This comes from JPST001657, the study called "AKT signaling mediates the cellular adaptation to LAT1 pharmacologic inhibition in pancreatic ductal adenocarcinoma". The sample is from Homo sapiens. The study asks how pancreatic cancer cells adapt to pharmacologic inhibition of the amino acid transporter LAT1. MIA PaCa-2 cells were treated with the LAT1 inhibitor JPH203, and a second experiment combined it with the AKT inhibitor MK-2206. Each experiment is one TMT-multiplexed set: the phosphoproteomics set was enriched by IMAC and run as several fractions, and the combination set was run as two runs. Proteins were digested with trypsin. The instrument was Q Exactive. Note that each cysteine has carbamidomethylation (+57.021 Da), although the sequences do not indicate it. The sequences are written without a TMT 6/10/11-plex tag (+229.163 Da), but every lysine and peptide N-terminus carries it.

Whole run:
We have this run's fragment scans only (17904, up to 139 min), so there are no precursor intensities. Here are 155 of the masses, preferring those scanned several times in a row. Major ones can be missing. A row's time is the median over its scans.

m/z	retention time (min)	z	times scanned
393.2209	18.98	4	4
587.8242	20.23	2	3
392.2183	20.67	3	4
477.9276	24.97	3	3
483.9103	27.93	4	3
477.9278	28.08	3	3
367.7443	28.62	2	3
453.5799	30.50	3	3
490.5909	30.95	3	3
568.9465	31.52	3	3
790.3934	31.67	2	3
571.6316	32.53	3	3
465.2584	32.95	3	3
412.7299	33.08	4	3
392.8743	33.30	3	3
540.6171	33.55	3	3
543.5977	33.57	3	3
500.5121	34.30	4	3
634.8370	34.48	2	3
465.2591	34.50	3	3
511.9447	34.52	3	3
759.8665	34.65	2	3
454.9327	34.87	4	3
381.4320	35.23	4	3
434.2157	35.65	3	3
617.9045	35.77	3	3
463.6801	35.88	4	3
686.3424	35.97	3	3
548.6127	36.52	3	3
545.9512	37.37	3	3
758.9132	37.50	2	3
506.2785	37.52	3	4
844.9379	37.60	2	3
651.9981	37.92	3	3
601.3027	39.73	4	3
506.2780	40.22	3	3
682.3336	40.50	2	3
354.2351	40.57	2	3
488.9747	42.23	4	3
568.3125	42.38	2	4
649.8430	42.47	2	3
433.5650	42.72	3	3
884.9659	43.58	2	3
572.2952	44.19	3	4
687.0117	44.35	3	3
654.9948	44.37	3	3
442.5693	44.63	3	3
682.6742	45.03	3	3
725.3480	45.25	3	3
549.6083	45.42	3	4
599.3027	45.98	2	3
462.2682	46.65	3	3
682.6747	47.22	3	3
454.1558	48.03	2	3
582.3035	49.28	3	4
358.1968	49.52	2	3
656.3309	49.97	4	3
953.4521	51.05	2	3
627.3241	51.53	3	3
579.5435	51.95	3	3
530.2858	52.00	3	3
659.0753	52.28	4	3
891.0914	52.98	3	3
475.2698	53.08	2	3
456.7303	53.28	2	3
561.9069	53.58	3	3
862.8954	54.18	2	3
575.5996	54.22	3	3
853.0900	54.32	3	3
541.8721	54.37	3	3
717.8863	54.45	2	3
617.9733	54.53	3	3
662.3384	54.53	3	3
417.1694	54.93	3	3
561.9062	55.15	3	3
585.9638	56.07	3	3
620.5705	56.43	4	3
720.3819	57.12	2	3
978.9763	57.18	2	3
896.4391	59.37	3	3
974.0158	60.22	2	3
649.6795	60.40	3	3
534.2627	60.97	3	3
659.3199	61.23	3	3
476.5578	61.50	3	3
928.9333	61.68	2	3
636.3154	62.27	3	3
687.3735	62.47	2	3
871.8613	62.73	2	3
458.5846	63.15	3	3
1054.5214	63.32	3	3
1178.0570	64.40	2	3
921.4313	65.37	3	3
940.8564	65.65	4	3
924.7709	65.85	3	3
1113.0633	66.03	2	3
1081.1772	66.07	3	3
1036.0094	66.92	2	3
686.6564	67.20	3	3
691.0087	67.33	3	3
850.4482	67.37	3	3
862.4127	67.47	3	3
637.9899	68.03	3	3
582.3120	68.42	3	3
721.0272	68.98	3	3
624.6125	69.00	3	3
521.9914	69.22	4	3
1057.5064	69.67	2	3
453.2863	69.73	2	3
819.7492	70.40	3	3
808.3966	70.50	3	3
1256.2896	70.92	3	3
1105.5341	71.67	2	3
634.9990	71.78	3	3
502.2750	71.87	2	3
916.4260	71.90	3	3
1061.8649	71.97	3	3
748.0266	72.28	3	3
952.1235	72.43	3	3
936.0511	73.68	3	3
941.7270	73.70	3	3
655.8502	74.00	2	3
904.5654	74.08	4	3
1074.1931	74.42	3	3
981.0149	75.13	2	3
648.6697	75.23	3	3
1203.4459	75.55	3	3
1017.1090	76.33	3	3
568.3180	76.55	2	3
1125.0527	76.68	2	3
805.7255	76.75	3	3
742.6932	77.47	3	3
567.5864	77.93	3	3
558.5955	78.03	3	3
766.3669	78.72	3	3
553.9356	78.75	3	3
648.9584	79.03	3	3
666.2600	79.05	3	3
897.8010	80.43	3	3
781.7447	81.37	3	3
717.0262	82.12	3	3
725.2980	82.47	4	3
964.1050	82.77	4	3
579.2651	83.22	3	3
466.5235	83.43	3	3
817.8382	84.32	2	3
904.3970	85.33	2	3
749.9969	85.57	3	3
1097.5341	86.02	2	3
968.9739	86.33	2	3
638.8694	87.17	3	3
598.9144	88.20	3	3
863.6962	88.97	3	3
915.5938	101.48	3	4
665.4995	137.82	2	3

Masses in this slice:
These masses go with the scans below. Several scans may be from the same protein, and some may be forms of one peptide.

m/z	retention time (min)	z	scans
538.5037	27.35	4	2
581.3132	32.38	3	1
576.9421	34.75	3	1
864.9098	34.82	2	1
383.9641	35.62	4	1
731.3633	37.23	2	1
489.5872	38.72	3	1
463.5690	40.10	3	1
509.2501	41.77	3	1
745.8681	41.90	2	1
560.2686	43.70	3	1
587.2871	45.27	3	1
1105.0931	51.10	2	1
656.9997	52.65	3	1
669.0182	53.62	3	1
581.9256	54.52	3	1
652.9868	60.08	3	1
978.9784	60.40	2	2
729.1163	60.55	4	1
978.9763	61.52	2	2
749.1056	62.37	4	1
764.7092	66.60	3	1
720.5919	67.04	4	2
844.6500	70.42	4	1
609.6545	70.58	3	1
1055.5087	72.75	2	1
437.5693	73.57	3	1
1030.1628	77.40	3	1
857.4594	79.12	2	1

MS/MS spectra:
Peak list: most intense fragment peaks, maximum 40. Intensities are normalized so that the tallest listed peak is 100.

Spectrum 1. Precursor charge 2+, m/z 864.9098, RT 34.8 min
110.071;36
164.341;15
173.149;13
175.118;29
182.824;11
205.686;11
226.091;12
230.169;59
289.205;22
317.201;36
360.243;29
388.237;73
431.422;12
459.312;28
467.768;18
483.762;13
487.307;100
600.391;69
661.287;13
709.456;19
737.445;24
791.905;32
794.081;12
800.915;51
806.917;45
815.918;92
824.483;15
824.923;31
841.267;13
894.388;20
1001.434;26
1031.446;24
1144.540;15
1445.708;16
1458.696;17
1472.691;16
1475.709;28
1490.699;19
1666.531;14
Rank 1: SAVLHSQS(+79.97)SSSSSR, probability 15%; alternatively SAVLHSQSS(+79.97)SSSSR, probability 15%; alternatively SAVLHSQSSSSSS(+79.97)R, probability 15%; alternatively SAVLHSQSSS(+79.97)SSSR, probability 15%
From: Chromodomain-helicase-DNA-binding protein 1-like (CHD1L, Q86WJ1), if the peptide is right
Fragment assignments (top candidate):
ion	m/z
immonium H	110.071
y1+	175.118
whole tag	230.169
a1+	289.205
b1+	317.201
a2+	360.243
b2+	388.237
a3+	459.312
b7-H2O++	467.768
b3+	487.307
b4+	600.391
a5+	709.456
b5+	737.445
p-H3PO4++	815.918
b6+	824.483
y9-H3PO4+	894.388
y10-H3PO4+	1031.446
y11-H3PO4+	1144.540

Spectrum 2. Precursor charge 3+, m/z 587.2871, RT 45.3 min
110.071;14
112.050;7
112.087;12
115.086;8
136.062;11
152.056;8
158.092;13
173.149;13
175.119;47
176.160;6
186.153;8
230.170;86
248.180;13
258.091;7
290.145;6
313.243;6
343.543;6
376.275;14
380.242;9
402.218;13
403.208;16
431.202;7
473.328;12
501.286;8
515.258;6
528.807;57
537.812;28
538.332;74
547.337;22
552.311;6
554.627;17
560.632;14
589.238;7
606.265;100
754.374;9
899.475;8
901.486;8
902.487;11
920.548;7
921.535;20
Rank 1: GDKLS(+79.97)DPCSSR, probability 90%
From: NK-tumor recognition protein (NKTR, P30414)
Fragment assignments:
ion	m/z
immonium R-NH3	112.087
y1-NH3+	158.092
y1+	175.119
whole tag	230.170
b3++	380.242
b2+	402.218
b6-H3PO4++	528.807
p-H3PO4+++	554.627
y5-NH3+	589.238
y5+	606.265

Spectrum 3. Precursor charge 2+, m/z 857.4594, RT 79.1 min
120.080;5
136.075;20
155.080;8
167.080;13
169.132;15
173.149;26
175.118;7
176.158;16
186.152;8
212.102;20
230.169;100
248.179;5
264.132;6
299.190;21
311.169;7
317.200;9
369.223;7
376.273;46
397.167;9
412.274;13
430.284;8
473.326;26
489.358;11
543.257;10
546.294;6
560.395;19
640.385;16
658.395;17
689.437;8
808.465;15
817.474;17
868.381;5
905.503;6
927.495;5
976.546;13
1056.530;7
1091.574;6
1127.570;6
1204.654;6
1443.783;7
Rank 1: S(+79.97)LLDASEEAIK, probability 99%
From: Vinculin (VCL, P18206)
Fragment assignments:
ion	m/z
whole tag	230.169
y1+	376.273
b1+	397.167
b2-H3PO4+	412.274
y2+	489.358
y8++	546.294
y3+	560.395
b4-H3PO4+	640.385
y4+	689.437
p-H3PO4++	808.465
y6+	905.503
b7-H3PO4+	927.495
y7+	976.546
b8-H3PO4+	1056.530
y8+	1091.574
b9-H3PO4+	1127.570
y9+	1204.654

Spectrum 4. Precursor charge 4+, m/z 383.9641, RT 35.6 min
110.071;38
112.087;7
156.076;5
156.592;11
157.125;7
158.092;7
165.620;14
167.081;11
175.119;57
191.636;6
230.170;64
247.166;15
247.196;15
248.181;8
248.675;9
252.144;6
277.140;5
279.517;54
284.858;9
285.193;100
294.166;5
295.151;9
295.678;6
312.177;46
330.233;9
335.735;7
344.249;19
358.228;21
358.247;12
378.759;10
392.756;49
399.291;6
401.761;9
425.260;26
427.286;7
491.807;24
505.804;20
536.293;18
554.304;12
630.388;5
Rank 1: QKS(+79.97)PEIHR, probability 99%
From: Bcl-2-associated transcription factor 1 (BCLAF1, Q9NYF8)
Fragment assignments:
ion	m/z
immonium H	110.071
immonium R-NH3	112.087
y2++	156.592
y1-NH3+	158.092
y1+	175.119
whole tag	230.170
y2-H2O+	294.166
y2-NH3+	295.151
y2+	312.177
a1+	330.233
b1+	358.228
b2++	358.247
b3-H3PO4++	392.756
y3+	425.260
b5-H3PO4++	505.804
y4-H2O+	536.293
y4+	554.304

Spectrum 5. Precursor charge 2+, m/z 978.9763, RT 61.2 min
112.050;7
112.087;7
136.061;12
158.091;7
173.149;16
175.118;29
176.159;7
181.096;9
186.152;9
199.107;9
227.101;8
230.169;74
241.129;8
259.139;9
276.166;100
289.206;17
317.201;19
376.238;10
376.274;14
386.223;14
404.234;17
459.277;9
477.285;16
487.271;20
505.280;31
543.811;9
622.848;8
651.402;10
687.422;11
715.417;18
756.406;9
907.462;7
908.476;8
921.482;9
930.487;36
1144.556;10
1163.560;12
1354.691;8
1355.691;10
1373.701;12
Rank 1: SSTPLPTISS(+79.97)SAENTR, probability 25%; alternatively SSTPLPTIS(+79.97)SSAENTR, probability 25%; alternatively SSTPLPT(+79.97)ISSSAENTR, probability 20%; alternatively SSTPLPTISSS(+79.97)AENTR, probability 20%
From: Lamina-associated polypeptide 2, isoform alpha (TMPO, P42166)
Fragment assignments (top candidate):
ion	m/z
immonium R-NH3	112.087
y1-NH3+	158.091
y1+	175.118
internal TP-H2O	181.096
internal TP	199.107
whole tag	230.169
y2-NH3+	259.139
y2+	276.166
a1+	289.206
b1+	317.201
a2+	376.238
b2-H2O+	386.223
b2+	404.234
a3+	477.285
b3-H2O+	487.271
b3+	505.280
a5+	687.422
b5+	715.417
y11-H3PO4+	1144.556
y13-H3PO4+	1354.691
y13-H3PO4+ isotope	1355.691

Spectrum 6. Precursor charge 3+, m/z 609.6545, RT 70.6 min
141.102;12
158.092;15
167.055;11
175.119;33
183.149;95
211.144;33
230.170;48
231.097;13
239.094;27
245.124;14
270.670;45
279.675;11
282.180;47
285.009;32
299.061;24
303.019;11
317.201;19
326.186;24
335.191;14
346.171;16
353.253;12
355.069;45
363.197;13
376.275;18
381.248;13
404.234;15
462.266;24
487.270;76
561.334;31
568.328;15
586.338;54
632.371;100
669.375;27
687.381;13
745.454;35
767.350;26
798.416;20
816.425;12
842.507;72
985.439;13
Rank 1: SST(+79.97)VTEAPIAVVTSR, probability 90%
From: Serine/threonine-protein kinase Nek9 (NEK9, Q8TD19)
Fragment assignments:
ion	m/z
y1-NH3+	158.092
y1+	175.119
internal PI-CO	183.149
internal PI	211.144
whole tag	230.170
internal TE	231.097
y2-NH3+	245.124
internal API	282.180
b1+	317.201
y3-NH3+	346.171
y3+	363.197
internal PIAV	381.248
b2+	404.234
y4+	462.266
b3-H3PO4+	487.270
y5+	561.334
b4-H3PO4+	586.338
y6+	632.371
b5-H3PO4+	687.381
y7+	745.454
b5-H2O+	767.350
b6-H3PO4+	816.425
y8+	842.507
b7+	985.439

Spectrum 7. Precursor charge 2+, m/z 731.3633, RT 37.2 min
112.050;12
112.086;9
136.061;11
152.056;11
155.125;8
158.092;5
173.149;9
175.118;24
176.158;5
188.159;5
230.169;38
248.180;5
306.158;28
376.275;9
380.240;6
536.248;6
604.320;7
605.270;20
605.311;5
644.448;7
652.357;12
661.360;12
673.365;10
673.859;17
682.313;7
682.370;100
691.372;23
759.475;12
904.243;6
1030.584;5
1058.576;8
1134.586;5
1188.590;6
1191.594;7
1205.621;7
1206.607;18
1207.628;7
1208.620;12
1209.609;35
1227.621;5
Rank 1: GKDS(+79.97)TEMR, probability 95%
From: Importin subunit alpha-1 (KPNA2, P52292)
Fragment assignments:
ion	m/z
immonium R-NH3	112.086
y1-NH3+	158.092
y1+	175.118
whole tag	230.169
y2+	306.158
y4+	536.248
y5-H3PO4+	605.270
b2+	644.448
p-H3PO4++	682.370
b3+	759.475
b6-H3PO4+	1058.576

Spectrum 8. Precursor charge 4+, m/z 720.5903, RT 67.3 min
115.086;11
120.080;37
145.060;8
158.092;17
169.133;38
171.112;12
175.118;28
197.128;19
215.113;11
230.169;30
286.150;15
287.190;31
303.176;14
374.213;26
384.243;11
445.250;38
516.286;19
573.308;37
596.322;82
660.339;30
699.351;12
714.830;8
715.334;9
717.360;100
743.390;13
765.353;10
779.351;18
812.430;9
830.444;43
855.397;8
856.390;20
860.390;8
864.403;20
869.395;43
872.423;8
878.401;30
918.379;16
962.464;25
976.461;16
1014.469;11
Rank 1: GPPDFS(+79.97)SDEEREPTPVLGSGAAAAGR, probability 80%; alternatively GPPDFSS(+79.97)DEEREPTPVLGSGAAAAGR, probability 15%
From: Lamina-associated polypeptide 2, isoform alpha (TMPO, P42166)
Fragment assignments (top candidate):
ion	m/z
immonium F	120.080
internal GS	145.060
y1-NH3+	158.092
internal PV-CO	169.133
internal LG	171.112
y1+	175.118
internal PV	197.128
y2-NH3+	215.113
whole tag	230.169
y3-NH3+	286.150
b1+	287.190
y3+	303.176
y4+	374.213
b2+	384.243
y5+	445.250
y6+	516.286
y7+	573.308
b4+	596.322
y8+	660.339
y9-H2O+	699.351
b11-H3PO4++	714.830
b11-H3PO4++ isotope	715.334
y9+	717.360
b5+	743.390
b12-H3PO4++	779.351
y10+	830.444
b14-H3PO4++	878.401
b14-H2O++	918.379
b16-H3PO4++	976.461
b8-H3PO4+	1014.469

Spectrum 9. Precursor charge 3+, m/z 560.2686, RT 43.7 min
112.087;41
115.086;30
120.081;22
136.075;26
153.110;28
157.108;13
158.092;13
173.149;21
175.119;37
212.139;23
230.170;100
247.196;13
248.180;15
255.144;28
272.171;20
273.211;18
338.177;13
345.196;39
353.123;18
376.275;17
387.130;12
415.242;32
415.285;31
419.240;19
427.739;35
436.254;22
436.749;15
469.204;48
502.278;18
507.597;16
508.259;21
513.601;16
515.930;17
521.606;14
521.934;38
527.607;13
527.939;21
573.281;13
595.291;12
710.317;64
Rank 1: DYSDGRRT(+79.97)FPR, probability 99%
From: Mitogen-activated protein kinase kinase kinase 3 (MAP3K3, Q99759)
Fragment assignments:
ion	m/z
immonium R-NH3	112.087
immonium F	120.081
immonium Y	136.075
y1-H2O+	157.108
y1-NH3+	158.092
y1+	175.119
whole tag	230.170
y2-NH3+	255.144
y2+	272.171
b1+	345.196
y3+	419.240
y7-H3PO4++	436.254
y4-H3PO4+	502.278
b2+	508.259
p-H3PO4+++	527.607
p-H3PO4+++ isotope	527.939
b3+	595.291
b4+	710.317

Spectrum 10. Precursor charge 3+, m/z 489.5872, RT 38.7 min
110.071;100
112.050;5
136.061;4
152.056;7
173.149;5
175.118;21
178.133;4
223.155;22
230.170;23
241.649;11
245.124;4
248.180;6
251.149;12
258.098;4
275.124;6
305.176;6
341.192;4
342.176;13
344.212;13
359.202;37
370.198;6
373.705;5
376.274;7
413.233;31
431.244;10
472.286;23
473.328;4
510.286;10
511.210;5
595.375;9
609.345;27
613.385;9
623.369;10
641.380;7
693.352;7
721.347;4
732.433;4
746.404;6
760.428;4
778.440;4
Rank 1: NS(+79.97)PIHHIPSR, probability 99%
From: Bcl-2-associated transcription factor 1 (BCLAF1, Q9NYF8)
Fragment assignments:
ion	m/z
immonium H	110.071
y1+	175.118
internal IH-CO	223.155
whole tag	230.170
y2-NH3+	245.124
internal IH	251.149
internal HH	275.124
y5++	305.176
y3-H2O+	341.192
y3-NH3+	342.176
b1+	344.212
y3+	359.202
y6++	373.705
b2-H3PO4+	413.233
y4+	472.286
b3-H3PO4+	510.286
b2+	511.210
y5+	609.345
b4-H3PO4+	623.369
a4+	693.352
b4+	721.347
y6+	746.404
b5-H3PO4+	760.428

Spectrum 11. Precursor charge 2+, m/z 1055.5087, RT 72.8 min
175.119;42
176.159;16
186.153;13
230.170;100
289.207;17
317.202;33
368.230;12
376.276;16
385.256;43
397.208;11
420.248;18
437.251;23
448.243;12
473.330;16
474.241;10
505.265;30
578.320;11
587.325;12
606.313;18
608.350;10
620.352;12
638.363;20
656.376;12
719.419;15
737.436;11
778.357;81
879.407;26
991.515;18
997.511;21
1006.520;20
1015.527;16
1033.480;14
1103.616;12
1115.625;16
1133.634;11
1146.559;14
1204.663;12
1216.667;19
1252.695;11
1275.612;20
Rank 1: SMGTGDTPGLEVPSS(+79.97)PLR, probability 90%; alternatively SMGTGDTPGLEVPS(+79.97)SPLR, probability 10%
From: Zinc finger C3HC-type protein 1 (ZC3HC1, Q86WB0)
Fragment assignments (top candidate):
ion	m/z
y1+	175.119
whole tag	230.170
a1+	289.207
b1+	317.202
y3-NH3+	368.230
y3+	385.256
internal PGLE	397.208
a2+	420.248
b2+	448.243
b3+	505.265
a4+	578.320
b4+	606.313
y6-H3PO4+	638.363
y7-H3PO4+	737.436
b6+	778.357
b7+	879.407
p-H3PO4++	1006.520
b9+	1033.480
y11-H3PO4+	1133.634
b10+	1146.559
b11+	1275.612

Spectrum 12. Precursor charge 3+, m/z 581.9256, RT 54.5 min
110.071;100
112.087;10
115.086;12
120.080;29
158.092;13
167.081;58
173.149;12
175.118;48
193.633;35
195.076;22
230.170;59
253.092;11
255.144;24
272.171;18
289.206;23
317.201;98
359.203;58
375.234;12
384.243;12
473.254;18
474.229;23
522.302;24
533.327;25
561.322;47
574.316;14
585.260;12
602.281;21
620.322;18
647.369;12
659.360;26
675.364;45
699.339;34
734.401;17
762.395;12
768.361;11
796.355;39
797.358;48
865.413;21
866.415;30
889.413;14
Rank 1: SSS(+79.97)FHDDHFLSR, probability 70%; alternatively SS(+79.97)SFHDDHFLSR, probability 25%
From: Centrosomal protein of 112 kDa (CEP112, Q8N8E3)
Fragment assignments (top candidate):
ion	m/z
immonium H	110.071
immonium R-NH3	112.087
immonium F	120.080
y1-NH3+	158.092
y1+	175.118
whole tag	230.170
a1+	289.206
b1+	317.201
y3+	375.234
b3-H3PO4+	473.254
y4+	522.302
b4-H3PO4+	620.322
y5+	659.360
y7+	889.413

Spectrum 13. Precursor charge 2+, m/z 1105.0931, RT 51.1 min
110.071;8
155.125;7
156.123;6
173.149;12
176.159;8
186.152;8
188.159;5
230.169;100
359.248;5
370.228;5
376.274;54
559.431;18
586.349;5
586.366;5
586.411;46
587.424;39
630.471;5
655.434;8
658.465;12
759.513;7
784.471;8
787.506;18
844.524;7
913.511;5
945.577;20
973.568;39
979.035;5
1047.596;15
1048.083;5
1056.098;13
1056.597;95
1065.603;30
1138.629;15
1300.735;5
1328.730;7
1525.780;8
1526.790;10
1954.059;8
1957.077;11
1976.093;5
Rank 1: KAEGEPQEES(+79.97)PLK, probability 99%
From: Bcl-2-associated transcription factor 1 (BCLAF1, Q9NYF8)
Fragment assignments:
ion	m/z
whole tag	230.169
y1-NH3+	359.248
y1+	376.274
a1+	559.431
y3+	586.411
b1+	587.424
a2+	630.471
y4-H3PO4+	655.434
b2+	658.465
a3+	759.513
y5-H3PO4+	784.471
b3+	787.506
b4+	844.524
y6-H3PO4+	913.511
a5+	945.577
b5+	973.568
p-H3PO4++	1056.098
y8-H3PO4+	1138.629
b10-H3PO4+	1525.780
b10-H3PO4+ isotope	1526.790

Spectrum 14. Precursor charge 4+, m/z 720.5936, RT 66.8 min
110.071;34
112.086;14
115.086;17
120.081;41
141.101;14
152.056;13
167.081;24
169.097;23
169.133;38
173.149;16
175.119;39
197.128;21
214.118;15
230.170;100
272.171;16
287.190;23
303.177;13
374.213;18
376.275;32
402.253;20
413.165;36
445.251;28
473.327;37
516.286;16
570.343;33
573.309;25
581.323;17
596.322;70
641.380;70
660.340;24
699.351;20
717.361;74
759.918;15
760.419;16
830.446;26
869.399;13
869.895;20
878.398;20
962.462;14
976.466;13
Rank 1: GPPDFS(+79.97)SDEEREPTPVLGSGAAAAGR, probability 65%; alternatively GPPDFSS(+79.97)DEEREPTPVLGSGAAAAGR, probability 15%; alternatively GPPDFSSDEEREPT(+79.97)PVLGSGAAAAGR, probability 10%
From: Lamina-associated polypeptide 2, isoform alpha (TMPO, P42166)
Fragment assignments (top candidate):
ion	m/z
immonium R-NH3	112.086
immonium F	120.081
internal PV-CO	169.133
y1+	175.119
internal PV	197.128
internal AAA	214.118
whole tag	230.170
b1+	287.190
y3+	303.177
y4+	374.213
y5+	445.251
y6+	516.286
y7+	573.309
b4+	596.322
y8+	660.340
y9-H2O+	699.351
y9+	717.361
y10+	830.446
b14-H3PO4++	878.398
b16-H3PO4++	976.466

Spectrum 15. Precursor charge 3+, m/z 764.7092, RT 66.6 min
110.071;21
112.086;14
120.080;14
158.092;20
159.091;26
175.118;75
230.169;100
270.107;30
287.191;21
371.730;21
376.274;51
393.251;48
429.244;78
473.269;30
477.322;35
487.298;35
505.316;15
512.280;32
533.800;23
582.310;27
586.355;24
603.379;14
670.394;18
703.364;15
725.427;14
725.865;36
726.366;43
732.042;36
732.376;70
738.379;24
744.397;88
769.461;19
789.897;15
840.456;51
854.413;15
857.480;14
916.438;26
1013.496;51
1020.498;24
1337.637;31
Rank 1: GWLRDPS(+79.97)ASPGDAGEQAIR, probability 60%; alternatively GWLRDPSAS(+79.97)PGDAGEQAIR, probability 30%
From: Vinculin (VCL, P18206)
Fragment assignments (top candidate):
ion	m/z
immonium R-NH3	112.086
y1-NH3+	158.092
immonium W	159.091
y1+	175.118
whole tag	230.169
internal PGD	270.107
b1+	287.191
b4++	371.730
b5++	429.244
b2+	473.269
y4+	487.298
b7-H3PO4++	512.280
b3+	586.355
b4-NH3+	725.427
b12-H3PO4++	725.865
b12-H3PO4++ isotope	726.366
p-H3PO4+++	732.042
p-H3PO4+++ isotope	732.376
y7+	744.397
b14-H3PO4++	789.897
b5-NH3+	840.456
b15-H3PO4++	854.413
b5+	857.480
y9+	916.438
y10+	1013.496
y14-H3PO4+	1337.637

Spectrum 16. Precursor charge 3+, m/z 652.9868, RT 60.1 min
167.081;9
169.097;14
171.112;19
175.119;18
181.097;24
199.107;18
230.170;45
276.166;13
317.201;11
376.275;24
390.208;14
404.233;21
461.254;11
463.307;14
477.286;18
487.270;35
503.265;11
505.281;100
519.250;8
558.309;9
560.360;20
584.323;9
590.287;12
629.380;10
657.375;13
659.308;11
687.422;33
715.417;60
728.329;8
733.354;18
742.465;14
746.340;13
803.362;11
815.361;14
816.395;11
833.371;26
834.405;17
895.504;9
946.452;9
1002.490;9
Rank 1: SSTPLPTISSS(+79.97)AENTR, probability 85%; alternatively SSTPLPTISS(+79.97)SAENTR, probability 15%
From: Lamina-associated polypeptide 2, isoform alpha (TMPO, P42166)
Fragment assignments (top candidate):
ion	m/z
internal TP-CO	171.112
y1+	175.119
internal TP-H2O	181.097
internal TP	199.107
whole tag	230.170
y2+	276.166
b1+	317.201
y3+	390.208
b2+	404.233
a3+	477.286
b3-H2O+	487.270
b3+	505.281
y4+	519.250
b4-H2O+	584.323
y5+	590.287
y6-H3PO4+	659.308
a5+	687.422
b5+	715.417
y7-H3PO4+	746.340
y8-H3PO4+	833.371
b7-H2O+	895.504
y9-H3PO4+	946.452

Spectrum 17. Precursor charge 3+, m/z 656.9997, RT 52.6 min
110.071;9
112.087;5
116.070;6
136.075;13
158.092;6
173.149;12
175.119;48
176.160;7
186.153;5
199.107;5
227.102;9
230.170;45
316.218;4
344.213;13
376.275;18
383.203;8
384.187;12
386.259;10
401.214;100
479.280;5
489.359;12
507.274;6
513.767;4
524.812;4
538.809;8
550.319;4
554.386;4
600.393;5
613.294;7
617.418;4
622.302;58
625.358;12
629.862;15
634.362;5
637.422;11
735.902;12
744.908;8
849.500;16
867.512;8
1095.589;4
Rank 1: NYDPKVT(+79.97)PDPER, probability 99%
From: Signal recognition particle subunit SRP72 (SRP72, O76094)
Fragment assignments:
ion	m/z
immonium R-NH3	112.087
immonium Y	136.075
y1-NH3+	158.092
y1+	175.119
internal PE-CO	199.107
internal PE	227.102
whole tag	230.170
a1+	316.218
b1+	344.213
y3-H2O+	383.203
y3-NH3+	384.187
y3+	401.214
a2+	479.280
b2+	507.274
b5++	538.809
internal PKV	554.386
y5+	613.294
b3+	622.302
y9-H3PO4++	625.358
b7-H3PO4++	629.862
b9-H3PO4++	735.902

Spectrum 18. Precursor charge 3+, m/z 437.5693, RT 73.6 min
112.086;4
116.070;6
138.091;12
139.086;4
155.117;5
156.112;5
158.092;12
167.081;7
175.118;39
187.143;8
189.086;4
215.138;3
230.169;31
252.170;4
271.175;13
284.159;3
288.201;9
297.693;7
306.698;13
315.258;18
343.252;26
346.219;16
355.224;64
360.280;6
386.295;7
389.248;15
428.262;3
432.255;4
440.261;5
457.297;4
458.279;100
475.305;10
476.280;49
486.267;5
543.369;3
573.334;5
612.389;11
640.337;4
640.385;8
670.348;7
Rank 1: IDIS(+79.97)PSTLR, probability 99%
From: Bcl-2-associated transcription factor 1 (BCLAF1, Q9NYF8)
Fragment assignments:
ion	m/z
immonium R-NH3	112.086
y1-NH3+	158.092
y1+	175.118
internal TL-CO	187.143
internal ST	189.086
internal TL	215.138
whole tag	230.169
y2-NH3+	271.175
y2+	288.201
a1+	315.258
b1+	343.252
y3+	389.248
b2+	458.279
y4+	476.280
a3+	543.369
y5+	573.334
b4-H3PO4+	640.385

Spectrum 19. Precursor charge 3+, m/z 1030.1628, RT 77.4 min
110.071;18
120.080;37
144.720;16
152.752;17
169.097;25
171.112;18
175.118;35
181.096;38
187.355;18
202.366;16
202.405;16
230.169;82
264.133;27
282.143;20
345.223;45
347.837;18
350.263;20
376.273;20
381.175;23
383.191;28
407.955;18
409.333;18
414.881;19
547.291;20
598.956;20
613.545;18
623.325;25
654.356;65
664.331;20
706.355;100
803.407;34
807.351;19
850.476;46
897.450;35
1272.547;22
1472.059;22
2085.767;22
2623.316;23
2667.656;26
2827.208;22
Rank 1: no confident match

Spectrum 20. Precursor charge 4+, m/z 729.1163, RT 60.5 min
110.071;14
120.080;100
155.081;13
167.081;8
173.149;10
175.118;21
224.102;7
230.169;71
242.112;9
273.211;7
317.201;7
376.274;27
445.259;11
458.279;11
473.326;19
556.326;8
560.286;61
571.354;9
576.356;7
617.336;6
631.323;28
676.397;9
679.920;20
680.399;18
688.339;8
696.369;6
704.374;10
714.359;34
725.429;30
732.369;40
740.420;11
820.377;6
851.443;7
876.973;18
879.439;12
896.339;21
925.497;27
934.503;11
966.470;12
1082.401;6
Rank 1: SQDATFSPGSEQAEKS(+79.97)PGPIVSR, probability 99%
From: Zinc finger C3HC-type protein 1 (ZC3HC1, Q86WB0)
Fragment assignments:
ion	m/z
immonium F	120.080
internal PG	155.081
y1+	175.118
internal SPG-H2O	224.102
whole tag	230.169
internal SPG	242.112
b1+	317.201
b2+	445.259
b3+	560.286
y5+	571.354
y9-H3PO4++	576.356
b4+	631.323
y11-H3PO4++	676.397
a5+	704.374
b5-H2O+	714.359
y7+	725.429
b5+	732.369
y12-H3PO4++	740.420
a6+	851.443
y15-H3PO4++	876.973
b6+	879.439
y16-H3PO4++	925.497
b7+	966.470

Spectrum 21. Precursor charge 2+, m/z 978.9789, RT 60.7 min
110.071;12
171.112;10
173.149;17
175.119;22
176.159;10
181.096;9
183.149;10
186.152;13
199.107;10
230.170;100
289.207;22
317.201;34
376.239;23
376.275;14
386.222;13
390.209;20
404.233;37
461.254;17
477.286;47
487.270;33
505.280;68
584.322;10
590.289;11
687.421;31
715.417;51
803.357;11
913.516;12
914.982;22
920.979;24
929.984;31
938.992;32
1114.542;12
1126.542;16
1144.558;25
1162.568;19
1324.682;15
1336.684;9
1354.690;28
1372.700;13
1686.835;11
Rank 1: SSTPLPTIS(+79.97)SSAENTR, probability 45%; alternatively SSTPLPTISSS(+79.97)AENTR, probability 30%; alternatively SSTPLPTISS(+79.97)SAENTR, probability 25%
From: Lamina-associated polypeptide 2, isoform alpha (TMPO, P42166)
Fragment assignments (top candidate):
ion	m/z
internal TP-CO	171.112
y1+	175.119
internal TP-H2O	181.096
internal TP	199.107
whole tag	230.170
a1+	289.207
b1+	317.201
a2+	376.239
b2-H2O+	386.222
y3+	390.209
b2+	404.233
a3+	477.286
b3-H2O+	487.270
b3+	505.280
b4-H2O+	584.322
y5+	590.289
a5+	687.421
b5+	715.417
b7+	913.516
p-H3PO4++	929.984
y11-H3PO4+	1144.558
y13-H3PO4+	1354.690

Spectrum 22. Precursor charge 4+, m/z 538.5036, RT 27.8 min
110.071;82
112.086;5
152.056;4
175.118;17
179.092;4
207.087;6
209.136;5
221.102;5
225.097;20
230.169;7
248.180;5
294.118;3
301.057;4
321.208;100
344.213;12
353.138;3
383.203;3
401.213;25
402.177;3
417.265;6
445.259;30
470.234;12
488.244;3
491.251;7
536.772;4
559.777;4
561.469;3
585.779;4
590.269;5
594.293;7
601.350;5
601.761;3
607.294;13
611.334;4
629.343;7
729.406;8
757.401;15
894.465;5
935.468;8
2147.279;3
Rank 1: NTPSQHSHSIQHS(+79.97)PER, probability 98%
From: Bcl-2-associated transcription factor 1 (BCLAF1, Q9NYF8)
Fragment assignments:
ion	m/z
immonium H	110.071
immonium R-NH3	112.086
y1+	175.118
internal HS-H2O	207.087
internal HS	225.097
whole tag	230.169
b1+	344.213
y5++	353.138
y3-H2O+	383.203
y3+	401.213
a2+	417.265
b2+	445.259
y4-H3PO4+	470.234
b7++	491.251
b8++	559.777
b9-H2O++	594.293
a4+	601.350
y5-H3PO4+	607.294
b4-H2O+	611.334
b4+	629.343
a5+	729.406
b5+	757.401
b6+	894.465
y8-H3PO4+	935.468

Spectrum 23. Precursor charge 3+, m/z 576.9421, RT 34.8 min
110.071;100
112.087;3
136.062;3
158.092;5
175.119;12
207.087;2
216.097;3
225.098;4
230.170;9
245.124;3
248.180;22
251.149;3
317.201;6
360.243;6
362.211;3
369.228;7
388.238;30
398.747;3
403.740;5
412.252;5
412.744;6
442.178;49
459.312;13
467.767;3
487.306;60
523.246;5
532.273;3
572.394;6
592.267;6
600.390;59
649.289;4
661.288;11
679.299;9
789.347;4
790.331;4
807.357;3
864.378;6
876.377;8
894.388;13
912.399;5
Rank 1: SAVLHSQSS(+79.97)SSSSR, probability 70%; alternatively SAVLHSQS(+79.97)SSSSSR, probability 10%; alternatively SAVLHS(+79.97)QSSSSSSR, probability 10%
From: Chromodomain-helicase-DNA-binding protein 1-like (CHD1L, Q86WJ1)
Fragment assignments (top candidate):
ion	m/z
immonium H	110.071
immonium R-NH3	112.087
y1-NH3+	158.092
y1+	175.119
internal HS-H2O	207.087
internal SQ	216.097
internal HS	225.098
whole tag	230.170
y2-NH3+	245.124
internal LH	251.149
b1+	317.201
a2+	360.243
b5++	369.228
b2+	388.238
b6-H2O++	403.740
b6++	412.744
a3+	459.312
b7-H2O++	467.767
b3+	487.306
y5+	523.246
a4+	572.394
y6-H3PO4+	592.267
b4+	600.390
y7-H3PO4+	679.299
y8-H3PO4+	807.357
y9-H3PO4+	894.388

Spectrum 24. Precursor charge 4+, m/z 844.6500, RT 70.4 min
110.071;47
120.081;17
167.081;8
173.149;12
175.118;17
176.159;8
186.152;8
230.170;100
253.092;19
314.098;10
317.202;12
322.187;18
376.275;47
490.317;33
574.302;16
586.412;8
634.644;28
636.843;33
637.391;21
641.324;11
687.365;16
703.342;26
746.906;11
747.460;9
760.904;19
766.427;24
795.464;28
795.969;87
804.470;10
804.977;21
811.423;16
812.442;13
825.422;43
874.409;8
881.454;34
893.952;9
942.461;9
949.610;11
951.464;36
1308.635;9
Rank 1: SQEEPKDTFEHDPSES(+79.97)IDEFNK, probability 55%; alternatively SQEEPKDTFEHDPS(+79.97)ESIDEFNK, probability 40%
From: Bcl-2-associated transcription factor 1 (BCLAF1, Q9NYF8)
Fragment assignments (top candidate):
ion	m/z
immonium H	110.071
immonium F	120.081
whole tag	230.170
internal HD	253.092
b1+	317.202
y1+	376.275
y2+	490.317
b3+	574.302
b12+++	634.644
b7++	636.843
y3+	637.391
b8++	687.365
b4+	703.342
b9++	760.904
y4+	766.427
b10++	825.422
y5+	881.454
b11++	893.952
b12-H2O++	942.461
b12++	951.464

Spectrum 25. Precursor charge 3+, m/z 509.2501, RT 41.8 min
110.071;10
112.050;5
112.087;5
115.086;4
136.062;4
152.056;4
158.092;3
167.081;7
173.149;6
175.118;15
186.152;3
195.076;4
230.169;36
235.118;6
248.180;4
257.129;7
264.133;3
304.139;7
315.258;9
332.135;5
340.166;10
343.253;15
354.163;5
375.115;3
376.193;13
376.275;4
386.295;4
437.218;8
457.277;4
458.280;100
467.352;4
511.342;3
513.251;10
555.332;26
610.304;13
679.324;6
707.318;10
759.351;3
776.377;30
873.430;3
Rank 1: LDPPPS(+79.97)PHSNR, probability 99%
From: Arf-GAP with GTPase, ANK repeat and PH domain-containing protein 3 (AGAP3, Q96P47)
Fragment assignments:
ion	m/z
immonium H	110.071
immonium R-NH3	112.087
y1-NH3+	158.092
y1+	175.118
whole tag	230.169
internal PH	235.118
y4++	257.129
a1+	315.258
y6-H3PO4++	340.166
b1+	343.253
y3+	376.193
y8-H3PO4++	437.218
b2+	458.280
y4+	513.251
b3+	555.332
y5+	610.304
y6-H3PO4+	679.324
y7-H3PO4+	776.377
y8-H3PO4+	873.430

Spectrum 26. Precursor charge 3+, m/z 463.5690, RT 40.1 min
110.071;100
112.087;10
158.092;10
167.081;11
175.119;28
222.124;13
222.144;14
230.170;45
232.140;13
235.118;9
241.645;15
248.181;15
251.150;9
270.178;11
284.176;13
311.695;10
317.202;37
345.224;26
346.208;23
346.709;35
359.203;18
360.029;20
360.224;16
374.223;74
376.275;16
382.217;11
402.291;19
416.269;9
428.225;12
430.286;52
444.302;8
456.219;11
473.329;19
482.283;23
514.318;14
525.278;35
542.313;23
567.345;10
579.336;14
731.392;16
Rank 1: GSPATS(+79.97)PHLGR, probability 90%; alternatively GSPAT(+79.97)SPHLGR, probability 10%
From: Ras and Rab interactor 1 (RIN1, Q13671)
Fragment assignments (top candidate):
ion	m/z
immonium H	110.071
immonium R-NH3	112.087
y1-NH3+	158.092
y1+	175.119
whole tag	230.170
y2+	232.140
y4++	241.645
y3+	345.224
b2+	374.223
y4+	482.283
a4+	514.318
b4+	542.313
y5+	579.336

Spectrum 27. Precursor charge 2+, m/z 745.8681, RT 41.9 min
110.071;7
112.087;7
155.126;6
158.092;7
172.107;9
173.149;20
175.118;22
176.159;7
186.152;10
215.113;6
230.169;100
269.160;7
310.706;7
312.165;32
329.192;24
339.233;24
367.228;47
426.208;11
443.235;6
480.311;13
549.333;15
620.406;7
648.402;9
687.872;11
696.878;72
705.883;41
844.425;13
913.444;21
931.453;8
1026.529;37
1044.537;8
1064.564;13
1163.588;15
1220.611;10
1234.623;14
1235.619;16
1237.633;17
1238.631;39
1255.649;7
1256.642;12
Rank 1: HLS(+79.97)VSSQNPGR, probability 95%
From: Mitogen-activated protein kinase kinase kinase 3 (MAP3K3, Q99759)
Fragment assignments:
ion	m/z
immonium H	110.071
immonium R-NH3	112.087
y1-NH3+	158.092
y1+	175.118
y2-NH3+	215.113
whole tag	230.169
y3-NH3+	312.165
y3+	329.192
a1+	339.233
b1+	367.228
y4-NH3+	426.208
y4+	443.235
b2+	480.311
b3-H3PO4+	549.333
b4-H3PO4+	648.402
p-H3PO4++	696.878
y8+	844.425
y9-H3PO4+	913.444
y10-H3PO4+	1026.529
b8-H3PO4+	1064.564

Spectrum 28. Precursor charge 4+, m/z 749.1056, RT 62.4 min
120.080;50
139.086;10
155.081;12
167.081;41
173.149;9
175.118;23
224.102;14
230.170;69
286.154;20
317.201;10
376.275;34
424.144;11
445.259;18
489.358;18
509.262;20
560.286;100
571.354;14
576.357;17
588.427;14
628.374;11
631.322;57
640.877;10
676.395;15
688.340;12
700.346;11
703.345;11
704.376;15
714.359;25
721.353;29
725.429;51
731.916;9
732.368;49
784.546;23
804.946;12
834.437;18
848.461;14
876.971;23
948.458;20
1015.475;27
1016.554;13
Compared with scan 20, this peptide measures about 79.96 Da heavier. Shared peaks include that scan's b1+, b2+, b3+, b4+, b5+, y1+, y5+ and y7+.
Rank 1: SQDATFS(+79.97)PGSEQAEKS(+79.97)PGPIVSR, probability 98%
From: Zinc finger C3HC-type protein 1 (ZC3HC1, Q86WB0)
Fragment assignments:
ion	m/z
immonium F	120.080
internal PG	155.081
y1+	175.118
whole tag	230.170
b1+	317.201
b2+	445.259
b3+	560.286
y5+	571.354
y9-H3PO4++	576.357
y6+	628.374
b4+	631.322
y10-H3PO4++	640.877
y11-H3PO4++	676.395
a5+	704.376
b5-H2O+	714.359
y7+	725.429
b5+	732.368
y13-H3PO4++	804.946
y14-H3PO4++	848.461
y15-H3PO4++	876.971
b7-H3PO4+	948.458

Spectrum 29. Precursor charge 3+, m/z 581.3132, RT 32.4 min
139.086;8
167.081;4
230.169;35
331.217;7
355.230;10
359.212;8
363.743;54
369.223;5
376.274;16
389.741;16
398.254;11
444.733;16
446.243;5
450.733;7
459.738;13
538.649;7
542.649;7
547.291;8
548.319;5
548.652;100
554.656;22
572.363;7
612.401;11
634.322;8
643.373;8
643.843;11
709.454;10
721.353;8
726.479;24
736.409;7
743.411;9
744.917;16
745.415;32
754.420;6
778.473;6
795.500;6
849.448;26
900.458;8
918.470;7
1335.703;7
Rank 1: ETEFLS(+79.97)PPRK, probability 80%
From: Lamina-associated polypeptide 2, isoform alpha (TMPO, P42166), if the peptide is right
Fragment assignments:
ion	m/z
whole tag	230.169
a1+	331.217
y4-NH3++	355.230
b1+	359.212
y4++	363.743
y1+	376.274
y5-H3PO4++	398.254
p-H3PO4+++	548.652
y3-NH3+	612.401
y9-H3PO4++	643.373
y4-NH3+	709.454
y4+	726.479
y5-H3PO4+	795.500
b5+	849.448
b6-H3PO4+	918.470

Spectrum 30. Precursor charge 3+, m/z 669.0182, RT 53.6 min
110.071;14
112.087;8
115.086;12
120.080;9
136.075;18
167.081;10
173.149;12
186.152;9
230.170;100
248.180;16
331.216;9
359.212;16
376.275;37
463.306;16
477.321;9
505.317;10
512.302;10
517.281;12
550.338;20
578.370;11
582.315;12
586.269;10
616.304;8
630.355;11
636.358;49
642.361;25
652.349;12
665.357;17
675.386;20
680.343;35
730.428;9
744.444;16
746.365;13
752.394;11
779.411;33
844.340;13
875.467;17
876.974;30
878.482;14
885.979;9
Rank 1: ETGYVVERPS(+79.97)TTK, probability 98%
From: Bcl-2-associated transcription factor 1 (BCLAF1, Q9NYF8)
Fragment assignments:
ion	m/z
immonium R-NH3	112.087
immonium Y	136.075
whole tag	230.170
a1+	331.216
b1+	359.212
y1+	376.275
y2+	477.321
b3+	517.281
y3+	578.370
b8++	582.315
p-H3PO4+++	636.358
a4+	652.349
b10-H3PO4++	665.357
b4+	680.343
y5-H3PO4+	744.444
b5+	779.411
b6+	878.482

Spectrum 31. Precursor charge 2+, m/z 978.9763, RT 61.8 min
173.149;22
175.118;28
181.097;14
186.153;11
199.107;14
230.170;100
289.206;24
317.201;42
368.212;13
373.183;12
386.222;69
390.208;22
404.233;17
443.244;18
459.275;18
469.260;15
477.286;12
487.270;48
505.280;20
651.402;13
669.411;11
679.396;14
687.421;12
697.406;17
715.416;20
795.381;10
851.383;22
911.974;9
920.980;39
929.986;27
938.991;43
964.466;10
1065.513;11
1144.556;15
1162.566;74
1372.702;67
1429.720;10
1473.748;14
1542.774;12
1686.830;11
The same neutral mass as scan 16, at another charge, but 2 min later. A modification may sit on another residue here, which would move the fragments between the two sites. Recurring here: scan 16's b1+, b2+, y1+ and y3+.
Rank 1: SST(+79.97)PLPTISSSAENTR, probability 85%; alternatively SS(+79.97)TPLPTISSSAENTR, probability 10%
From: Lamina-associated polypeptide 2, isoform alpha (TMPO, P42166)
Fragment assignments (top candidate):
ion	m/z
y1+	175.118
internal PT-H2O	181.097
internal PT	199.107
whole tag	230.170
a1+	289.206
b1+	317.201
y3-NH3+	373.183
b2-H2O+	386.222
y3+	390.208
b2+	404.233
b3-H3PO4+	487.270
b5-H3PO4+	697.406
b5+	795.381
y8+	851.383
p-H3PO4++	929.986
y9+	964.466
y10+	1065.513
y11-H2O+	1144.556
y11+	1162.566
y13+	1372.702
y15-H3PO4+	1542.774

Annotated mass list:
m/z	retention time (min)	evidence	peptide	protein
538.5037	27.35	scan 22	NTPSQHSHSIQHS(+79.97)PER	BCLAF1
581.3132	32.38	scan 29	ETEFLS(+79.97)PPRK (uncertain)	TMPO, if the peptide is right
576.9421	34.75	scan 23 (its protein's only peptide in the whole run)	SAVLHSQSS(+79.97)SSSSR (site uncertain)	CHD1L (rests on one peptide)
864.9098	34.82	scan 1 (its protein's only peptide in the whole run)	SAVLHSQS(+79.97)SSSSSR (only a guess)	CHD1L, if the peptide is right (rests on one peptide)
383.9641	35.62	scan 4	QKS(+79.97)PEIHR	BCLAF1
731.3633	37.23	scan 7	GKDS(+79.97)TEMR	KPNA2
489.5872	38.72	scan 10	NS(+79.97)PIHHIPSR	BCLAF1
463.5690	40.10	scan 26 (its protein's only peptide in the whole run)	GSPATS(+79.97)PHLGR (site uncertain)	RIN1 (rests on one peptide)
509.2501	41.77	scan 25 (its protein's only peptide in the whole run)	LDPPPS(+79.97)PHSNR	AGAP3 (rests on one peptide)
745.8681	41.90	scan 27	HLS(+79.97)VSSQNPGR	MAP3K3
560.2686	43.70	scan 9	DYSDGRRT(+79.97)FPR	MAP3K3
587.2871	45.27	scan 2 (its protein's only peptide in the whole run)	GDKLS(+79.97)DPCSSR	NKTR (rests on one peptide)
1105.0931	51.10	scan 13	KAEGEPQEES(+79.97)PLK	BCLAF1
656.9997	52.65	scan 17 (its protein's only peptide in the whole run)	NYDPKVT(+79.97)PDPER	SRP72 (rests on one peptide)
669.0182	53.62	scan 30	ETGYVVERPS(+79.97)TTK	BCLAF1
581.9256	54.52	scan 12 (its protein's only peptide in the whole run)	SSS(+79.97)FHDDHFLSR (site uncertain)	CEP112 (rests on one peptide)
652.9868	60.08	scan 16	SSTPLPTISSS(+79.97)AENTR (site uncertain)	TMPO
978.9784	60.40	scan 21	SSTPLPTIS(+79.97)SSAENTR (site uncertain)	TMPO
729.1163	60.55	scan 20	SQDATFSPGSEQAEKS(+79.97)PGPIVSR	ZC3HC1
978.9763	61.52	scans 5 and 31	SST(+79.97)PLPTISSSAENTR (site uncertain)	TMPO
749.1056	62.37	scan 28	SQDATFS(+79.97)PGSEQAEKS(+79.97)PGPIVSR	ZC3HC1
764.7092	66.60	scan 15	GWLRDPS(+79.97)ASPGDAGEQAIR (site uncertain)	VCL
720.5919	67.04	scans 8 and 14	GPPDFS(+79.97)SDEEREPTPVLGSGAAAAGR (site uncertain)	TMPO
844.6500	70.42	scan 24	SQEEPKDTFEHDPSES(+79.97)IDEFNK (site uncertain)	BCLAF1
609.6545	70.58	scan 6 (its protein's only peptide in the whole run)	SST(+79.97)VTEAPIAVVTSR	NEK9 (rests on one peptide)
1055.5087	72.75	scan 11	SMGTGDTPGLEVPSS(+79.97)PLR (site uncertain)	ZC3HC1
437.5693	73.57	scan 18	IDIS(+79.97)PSTLR	BCLAF1
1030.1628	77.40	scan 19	unknown	-
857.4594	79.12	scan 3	S(+79.97)LLDASEEAIK	VCL

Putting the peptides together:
- Scans 3 and 15: 2 peptides of Vinculin (VCL, P18206). These scans cover residues 282-300 and 721-731 of its 1134 residues.
- Scans 4, 10, 13, 18, 22, 24 and 30: 7 peptides of Bcl-2-associated transcription factor 1 (BCLAF1, Q9NYF8). These scans cover residues 168-180, 183-204, 256-271, 289-298, 463-475, 646-653 and 655-663 of its 920 residues.
- Scans 5, 8, 14, 16, 21 and 31: 2 peptides of Lamina-associated polypeptide 2, isoform alpha (TMPO, P42166). These scans cover residues 61-86 and 158-173 of its 694 residues. Scan 29 may belong here too.
- Scans 9 and 27: 2 peptides of Mitogen-activated protein kinase kinase kinase 3 (MAP3K3, Q99759). These scans cover residues 164-174 and 287-297 of its 626 residues.
- Scans 11, 20 and 28: 2 peptides of Zinc finger C3HC-type protein 1 (ZC3HC1, Q86WB0). These scans cover residues 329-351 and 381-398 of its 502 residues.